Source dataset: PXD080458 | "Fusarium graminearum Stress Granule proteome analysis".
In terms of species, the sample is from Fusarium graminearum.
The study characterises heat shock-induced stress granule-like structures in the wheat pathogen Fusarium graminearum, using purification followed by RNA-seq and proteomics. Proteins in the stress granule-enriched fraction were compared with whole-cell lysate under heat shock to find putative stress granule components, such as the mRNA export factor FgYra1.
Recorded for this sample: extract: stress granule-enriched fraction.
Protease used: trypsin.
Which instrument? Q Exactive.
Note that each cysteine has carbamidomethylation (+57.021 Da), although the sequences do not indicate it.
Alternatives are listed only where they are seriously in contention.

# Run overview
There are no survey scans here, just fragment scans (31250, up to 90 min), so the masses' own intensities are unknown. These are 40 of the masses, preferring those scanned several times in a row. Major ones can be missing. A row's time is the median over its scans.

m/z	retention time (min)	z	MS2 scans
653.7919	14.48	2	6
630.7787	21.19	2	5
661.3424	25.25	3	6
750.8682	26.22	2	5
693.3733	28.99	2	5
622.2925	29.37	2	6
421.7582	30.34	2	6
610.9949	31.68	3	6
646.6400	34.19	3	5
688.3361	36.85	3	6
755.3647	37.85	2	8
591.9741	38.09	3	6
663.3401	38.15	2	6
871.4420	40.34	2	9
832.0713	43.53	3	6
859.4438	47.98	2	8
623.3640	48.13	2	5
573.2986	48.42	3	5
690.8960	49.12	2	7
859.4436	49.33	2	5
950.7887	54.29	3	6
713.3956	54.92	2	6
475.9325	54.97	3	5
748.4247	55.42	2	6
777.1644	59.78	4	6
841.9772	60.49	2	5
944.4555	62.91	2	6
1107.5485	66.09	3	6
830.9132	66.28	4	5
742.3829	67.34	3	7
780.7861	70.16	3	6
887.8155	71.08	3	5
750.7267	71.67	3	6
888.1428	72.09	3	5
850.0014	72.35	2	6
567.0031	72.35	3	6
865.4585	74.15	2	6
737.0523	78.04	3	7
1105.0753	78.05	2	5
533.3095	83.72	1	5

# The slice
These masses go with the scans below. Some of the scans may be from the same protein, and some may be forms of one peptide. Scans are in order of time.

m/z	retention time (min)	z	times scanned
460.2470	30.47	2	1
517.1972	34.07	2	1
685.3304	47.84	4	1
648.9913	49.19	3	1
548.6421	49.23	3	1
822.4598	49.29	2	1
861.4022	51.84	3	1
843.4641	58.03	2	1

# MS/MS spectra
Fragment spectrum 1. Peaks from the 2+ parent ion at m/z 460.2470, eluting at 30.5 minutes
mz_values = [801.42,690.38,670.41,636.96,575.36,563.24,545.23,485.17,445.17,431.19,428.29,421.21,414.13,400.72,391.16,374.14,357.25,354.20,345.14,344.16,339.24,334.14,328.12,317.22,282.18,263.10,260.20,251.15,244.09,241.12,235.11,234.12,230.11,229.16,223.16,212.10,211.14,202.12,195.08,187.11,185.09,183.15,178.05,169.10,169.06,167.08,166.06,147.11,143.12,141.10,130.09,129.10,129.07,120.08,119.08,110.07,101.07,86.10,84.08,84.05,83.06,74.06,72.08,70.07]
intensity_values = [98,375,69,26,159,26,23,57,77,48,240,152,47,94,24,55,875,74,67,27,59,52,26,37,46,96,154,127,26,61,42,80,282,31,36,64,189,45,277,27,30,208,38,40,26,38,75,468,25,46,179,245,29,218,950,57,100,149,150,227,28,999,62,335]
Sequences that fit:
  TQDFAPLK (near certain)
Matched peaks:
  70.07 P immonium
  74.06 a1
  84.05 Q-17 immonium
  84.08 K-17 immonium
  86.10 L/I immonium
  101.07 Q immonium
  120.08 F immonium
  129.10 y1-18
  130.09 y1-17
  141.10 internal AP-28
  147.11 y1
  169.10 internal AP
  183.15 internal PL-28
  202.12 a2
  211.14 internal PL
  212.10 b2-18
  230.11 b2
  235.11 internal DF-28
  244.09 internal QD
  260.20 y2
  263.10 internal DF
  282.18 internal APL
  328.12 b3-17
  334.14 internal DFA
  339.24 y3-18
  345.14 b3
  357.25 y3
  391.16 internal QDF
  400.72 y7-18^2
  428.29 y4
  431.19 internal DFAP
  545.23 b5-18
  575.36 y5
  690.38 y6
  801.42 y7-17

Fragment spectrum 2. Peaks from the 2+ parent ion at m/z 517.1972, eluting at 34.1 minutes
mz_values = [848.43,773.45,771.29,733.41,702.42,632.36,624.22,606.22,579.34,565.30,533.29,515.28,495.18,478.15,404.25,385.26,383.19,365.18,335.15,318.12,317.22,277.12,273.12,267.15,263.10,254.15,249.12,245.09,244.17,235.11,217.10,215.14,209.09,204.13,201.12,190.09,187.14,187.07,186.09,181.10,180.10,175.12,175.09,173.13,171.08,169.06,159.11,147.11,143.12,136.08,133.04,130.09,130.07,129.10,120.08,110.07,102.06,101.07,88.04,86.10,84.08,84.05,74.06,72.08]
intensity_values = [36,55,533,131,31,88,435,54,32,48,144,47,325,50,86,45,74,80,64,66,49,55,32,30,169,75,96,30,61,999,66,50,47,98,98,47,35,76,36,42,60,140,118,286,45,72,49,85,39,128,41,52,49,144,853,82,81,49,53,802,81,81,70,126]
Sequences that fit:
  DFFECCR (near certain)
Matched peaks:
  84.05 E-18 immonium
  88.04 a1
  102.06 E immonium
  120.08 F immonium
  133.04 C(cam) immonium
  175.12 y1
  235.11 a2
  245.09 b2-18
  249.12 internal FE-28
  263.10 b2
  277.12 internal FE
  318.12 y2-17
  335.15 y2
  478.15 y3-17
  495.18 y3
  606.22 y4-18
  624.22 y4
  771.29 y5

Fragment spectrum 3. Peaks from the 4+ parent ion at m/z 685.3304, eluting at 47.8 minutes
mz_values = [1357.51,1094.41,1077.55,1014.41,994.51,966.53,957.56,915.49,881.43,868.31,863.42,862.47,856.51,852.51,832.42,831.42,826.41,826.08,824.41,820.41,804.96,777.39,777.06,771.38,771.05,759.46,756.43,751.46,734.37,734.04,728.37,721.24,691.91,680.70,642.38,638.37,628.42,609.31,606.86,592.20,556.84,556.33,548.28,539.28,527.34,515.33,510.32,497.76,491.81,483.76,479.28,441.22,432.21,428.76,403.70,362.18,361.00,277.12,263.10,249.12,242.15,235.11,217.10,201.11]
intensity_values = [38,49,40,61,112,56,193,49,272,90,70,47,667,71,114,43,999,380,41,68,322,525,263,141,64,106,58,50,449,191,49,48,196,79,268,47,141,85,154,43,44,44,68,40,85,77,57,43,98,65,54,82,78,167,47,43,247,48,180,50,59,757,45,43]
Sequences that fit:
  DFFECCRDPEVATEITLQPVRR (near certain)
Matched peaks:
  235.11 a2
  263.10 b2
  491.81 y8^2
  510.32 y4-17
  527.34 y4
  556.33 y9^2
  556.84 y9^2 M+1
  592.20 internal CCRD
  606.86 y10^2
  638.37 y5-17
  642.38 y11^2
  680.70 y17^3
  691.91 y12^2
  734.04 y18^3
  734.37 y18^3 M+1
  751.46 y6-17
  756.43 y13^2
  777.06 y19^3
  777.39 y19^3 M+1
  804.96 y14^2
  826.08 y20^3
  826.41 y20^3 M+1
  852.51 y7-17
  862.47 y15^2

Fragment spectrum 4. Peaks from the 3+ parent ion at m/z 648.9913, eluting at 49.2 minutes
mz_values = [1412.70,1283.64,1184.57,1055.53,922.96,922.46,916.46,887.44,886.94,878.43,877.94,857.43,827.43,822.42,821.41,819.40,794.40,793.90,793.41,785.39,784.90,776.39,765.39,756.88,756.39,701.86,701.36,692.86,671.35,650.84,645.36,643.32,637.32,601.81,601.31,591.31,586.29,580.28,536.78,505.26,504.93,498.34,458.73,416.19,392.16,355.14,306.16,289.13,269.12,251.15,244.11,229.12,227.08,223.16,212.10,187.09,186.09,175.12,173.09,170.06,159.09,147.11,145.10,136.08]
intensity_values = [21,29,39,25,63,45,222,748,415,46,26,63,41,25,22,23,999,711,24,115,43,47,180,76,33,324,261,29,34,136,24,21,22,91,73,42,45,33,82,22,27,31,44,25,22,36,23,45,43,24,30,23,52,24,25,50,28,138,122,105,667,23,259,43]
Sequences that fit:
  TAWGQTVERPPMWVMR (near certain)
Matched peaks:
  145.10 a2
  159.09 W immonium
  173.09 b2
  175.12 y1
  186.09 internal GQ
  229.12 internal VE
  244.11 internal WG
  289.13 y2-17
  306.16 y2
  416.19 b4
  458.73 y7^2
  536.78 y8^2
  591.31 y4
  601.31 y9^2
  601.81 y9^2 M+1
  643.32 precursor-17^3
  650.84 y10^2
  701.36 y11^2
  701.86 y11^2 M+1
  756.39 y12-18^2
  756.88 y12-17^2
  765.39 y12^2
  784.90 y13-18^2
  785.39 y13-17^2
  793.90 y13^2
  794.40 y13^2 M+1
  819.40 y6
  877.94 y14-18^2
  878.43 y14-17^2
  886.94 y14^2
  887.44 y14^2 M+1
  916.46 y7
  922.46 y15^2
  922.96 y15^2 M+1
  1055.53 y8-17
  1184.57 y9-17
  1283.64 y10-17

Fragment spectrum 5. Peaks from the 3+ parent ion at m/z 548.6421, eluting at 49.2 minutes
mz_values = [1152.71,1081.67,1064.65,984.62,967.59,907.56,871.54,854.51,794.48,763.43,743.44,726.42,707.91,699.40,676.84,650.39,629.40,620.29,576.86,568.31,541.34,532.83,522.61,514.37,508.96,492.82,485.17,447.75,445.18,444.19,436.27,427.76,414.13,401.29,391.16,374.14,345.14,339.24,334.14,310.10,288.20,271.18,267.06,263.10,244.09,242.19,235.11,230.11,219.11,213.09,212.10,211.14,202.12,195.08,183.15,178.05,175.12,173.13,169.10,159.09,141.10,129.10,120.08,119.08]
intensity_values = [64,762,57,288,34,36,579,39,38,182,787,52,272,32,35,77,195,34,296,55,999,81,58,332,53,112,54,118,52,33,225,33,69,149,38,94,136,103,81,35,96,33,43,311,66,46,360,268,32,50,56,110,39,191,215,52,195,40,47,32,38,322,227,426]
Relative to scan 1, this peptide measures about 724.43 Da heavier. The peaks in common include that scan's b2 and b3. Shifted by that mass: that scan's y1 to 871.54 (y7 here), y2 to 984.62 (y8 here), y3 to 1081.67 (y9 here), y4 to 1152.71 (y10 here).
Sequences that fit:
  TQDFAPLKNDLLLR (near certain)
Matched peaks:
  120.08 F immonium
  141.10 internal AP-28
  169.10 internal AP
  175.12 y1
  183.15 internal PL-28
  202.12 a2
  211.14 internal PL
  212.10 b2-18
  213.09 b2-17
  219.11 internal FA
  230.11 b2
  235.11 internal DF-28
  242.19 internal LK
  244.09 internal QD
  263.10 internal DF
  271.18 y2-17
  288.20 y2
  334.14 internal DFA
  339.24 internal PLK
  345.14 b3
  391.16 internal QDF
  401.29 y3
  427.76 y7-17^2
  436.27 y7^2
  492.82 y8^2
  514.37 y4
  532.83 y9-17^2
  541.34 y9^2
  568.31 internal PLKND
  576.86 y10^2
  629.40 y5
  650.39 y11^2
  699.40 y12-17^2
  707.91 y12^2
  726.42 y6-17
  743.44 y6
  763.43 y13-17^2
  854.51 y7-17
  871.54 y7
  967.59 y8-17
  984.62 y8
  1064.65 y9-17
  1081.67 y9
  1152.71 y10

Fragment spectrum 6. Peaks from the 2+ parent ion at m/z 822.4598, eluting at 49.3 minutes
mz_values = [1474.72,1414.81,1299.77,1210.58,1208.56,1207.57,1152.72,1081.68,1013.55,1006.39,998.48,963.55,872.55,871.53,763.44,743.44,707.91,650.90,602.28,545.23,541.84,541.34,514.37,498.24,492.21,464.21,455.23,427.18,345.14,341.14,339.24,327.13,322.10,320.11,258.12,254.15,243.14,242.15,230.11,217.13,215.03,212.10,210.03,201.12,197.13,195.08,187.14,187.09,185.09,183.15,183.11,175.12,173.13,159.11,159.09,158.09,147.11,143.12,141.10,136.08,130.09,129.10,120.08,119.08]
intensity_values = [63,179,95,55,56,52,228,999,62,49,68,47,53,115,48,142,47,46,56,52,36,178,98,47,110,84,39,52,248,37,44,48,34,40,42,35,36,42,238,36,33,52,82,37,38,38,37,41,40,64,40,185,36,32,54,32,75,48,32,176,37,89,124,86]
Same neutral mass as scan 5, at another charge and at about the same time. The peaks in common include scan 5's y1, y4, y6, y7, y9, y9^2, y10 and y12^2.
Sequences that fit:
  TQDFAPLKNDLLLR (near certain)
Matched peaks:
  120.08 F immonium
  158.09 y1-17
  175.12 y1
  212.10 b2-18
  230.11 b2
  327.13 b3-18
  339.24 internal PLK
  345.14 b3
  464.21 a4
  492.21 b4
  514.37 y4
  541.34 y9^2
  545.23 b5-18
  707.91 y12^2
  743.44 y6
  763.44 y13-17^2
  871.53 y7
  1081.68 y9
  1152.72 y10
  1299.77 y11
  1414.81 y12

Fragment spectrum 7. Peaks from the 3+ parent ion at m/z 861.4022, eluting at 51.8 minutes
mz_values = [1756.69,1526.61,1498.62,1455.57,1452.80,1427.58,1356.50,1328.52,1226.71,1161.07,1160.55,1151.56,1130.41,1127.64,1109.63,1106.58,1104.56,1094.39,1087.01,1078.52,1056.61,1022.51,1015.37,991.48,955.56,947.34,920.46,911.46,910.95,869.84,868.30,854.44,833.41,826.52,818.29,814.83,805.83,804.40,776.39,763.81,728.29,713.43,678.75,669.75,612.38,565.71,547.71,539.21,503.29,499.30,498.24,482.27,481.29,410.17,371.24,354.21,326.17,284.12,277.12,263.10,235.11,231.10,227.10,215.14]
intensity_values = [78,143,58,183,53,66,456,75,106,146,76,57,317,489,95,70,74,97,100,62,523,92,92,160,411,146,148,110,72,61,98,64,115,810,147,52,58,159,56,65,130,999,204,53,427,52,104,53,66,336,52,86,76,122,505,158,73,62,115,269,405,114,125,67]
Sequences that fit:
  DFFECCRDPEVATEITLQPVR (near certain)
Matched peaks:
  215.14 internal IT
  227.10 internal PE
  231.10 internal TE
  235.11 a2
  263.10 b2
  277.12 internal FE
  326.17 internal PEV
  354.21 y3-17
  371.24 y3
  410.17 b3
  481.29 y4-18
  482.27 y4-17
  499.30 y4
  539.21 b4
  565.71 b8^2
  612.38 y5
  669.75 b10-18^2
  678.75 b10^2
  713.43 y6
  728.29 b11^2
  763.81 b12^2
  805.83 b13-17^2
  826.52 y7
  869.84 b14-18^2
  955.56 y8
  1015.37 b7
  1022.51 y17^2
  1056.61 y9
  1078.52 y18-17^2
  1087.01 y18^2
  1109.63 y10-18
  1127.64 y10
  1130.41 b8
  1151.56 y19-18^2
  1160.55 y19^2
  1226.71 y11
  1356.50 b10
  1427.58 a11
  1452.80 y13
  1455.57 b11
  1498.62 a12
  1526.61 b12
  1756.69 b14
Likely also present: LGTYHGHVGAIWTVDVNPTSTMIASGSADNTIR [z=4] - y4 503.29, y7 776.39, y8 833.41, y10 991.48, y11 1104.56, b11 1106.58

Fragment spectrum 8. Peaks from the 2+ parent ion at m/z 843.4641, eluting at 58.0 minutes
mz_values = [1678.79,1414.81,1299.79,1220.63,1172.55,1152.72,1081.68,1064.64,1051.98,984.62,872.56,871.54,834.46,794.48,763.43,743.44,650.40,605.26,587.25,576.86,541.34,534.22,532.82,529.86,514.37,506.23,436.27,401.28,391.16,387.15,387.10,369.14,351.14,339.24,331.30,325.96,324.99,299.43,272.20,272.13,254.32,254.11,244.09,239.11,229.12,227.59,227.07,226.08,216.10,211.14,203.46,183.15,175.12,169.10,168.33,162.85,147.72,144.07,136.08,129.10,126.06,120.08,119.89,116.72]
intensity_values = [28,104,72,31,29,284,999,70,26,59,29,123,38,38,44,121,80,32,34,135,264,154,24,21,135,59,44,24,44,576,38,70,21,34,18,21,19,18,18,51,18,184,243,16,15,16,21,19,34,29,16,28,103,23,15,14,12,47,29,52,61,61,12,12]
Compared with scan 6, this peptide measures about 42.01 Da heavier. Recurring here: scan 6's y4, y6, y7, y9, y9^2, y10, y11 and y12. Moved by the same mass: that scan's b2 to 272.13, b3 to 387.15, b4 to 534.22.
Sequences that fit:
  [Acetyl]-TQDFAPLKNDLLLR (near certain)
Matched peaks:
  120.08 F immonium
  144.07 b1
  169.10 internal AP
  175.12 y1
  183.15 internal PL-28
  211.14 internal PL
  216.10 internal QD-28
  229.12 internal DL
  244.09 internal QD
  254.11 b2-18
  272.13 b2
  339.24 internal PLK
  369.14 b3-18
  387.15 b3
  391.16 internal QDF
  401.28 y3
  436.27 y7^2
  506.23 a4
  514.37 y4
  534.22 b4
  541.34 y9^2
  576.86 y10^2
  587.25 b5-18
  605.26 b5
  650.40 y11^2
  743.44 y6
  763.43 y13-17^2
  834.46 precursor-18^2
  871.54 y7
  984.62 y8
  1064.64 y9-17
  1081.68 y9
  1152.72 y10
  1172.55 b10
  1299.79 y11
  1414.81 y12

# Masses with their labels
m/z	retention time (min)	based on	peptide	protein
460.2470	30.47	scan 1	TQDFAPLK	Uroporphyrinogen decarboxylase (A0A2H3FUA0)
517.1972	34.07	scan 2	DFFECCR	Uroporphyrinogen decarboxylase (A0A2H3FUA0)
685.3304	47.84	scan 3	DFFECCRDPEVATEITLQPVRR	Uroporphyrinogen decarboxylase (A0A2H3FUA0)
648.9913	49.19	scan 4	TAWGQTVERPPMWVMR	Uroporphyrinogen decarboxylase (A0A2H3FUA0)
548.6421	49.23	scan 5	TQDFAPLKNDLLLR	Uroporphyrinogen decarboxylase (A0A2H3FUA0)
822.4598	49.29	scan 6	TQDFAPLKNDLLLR	Uroporphyrinogen decarboxylase (A0A2H3FUA0)
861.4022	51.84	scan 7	DFFECCRDPEVATEITLQPVR	Uroporphyrinogen decarboxylase (A0A2H3FUA0)
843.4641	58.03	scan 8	[Acetyl]-TQDFAPLKNDLLLR	Uroporphyrinogen decarboxylase (A0A2H3FUA0)

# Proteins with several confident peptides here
- Scans 1, 2, 3, 4, 5, 6, 7 and 8: 6 peptides of Uroporphyrinogen decarboxylase (FUG_LOCUS580641, A0A2H3FUA0, Gibberella zeae). These scans cover residues 2-31 and 48-69 of its 366 residues.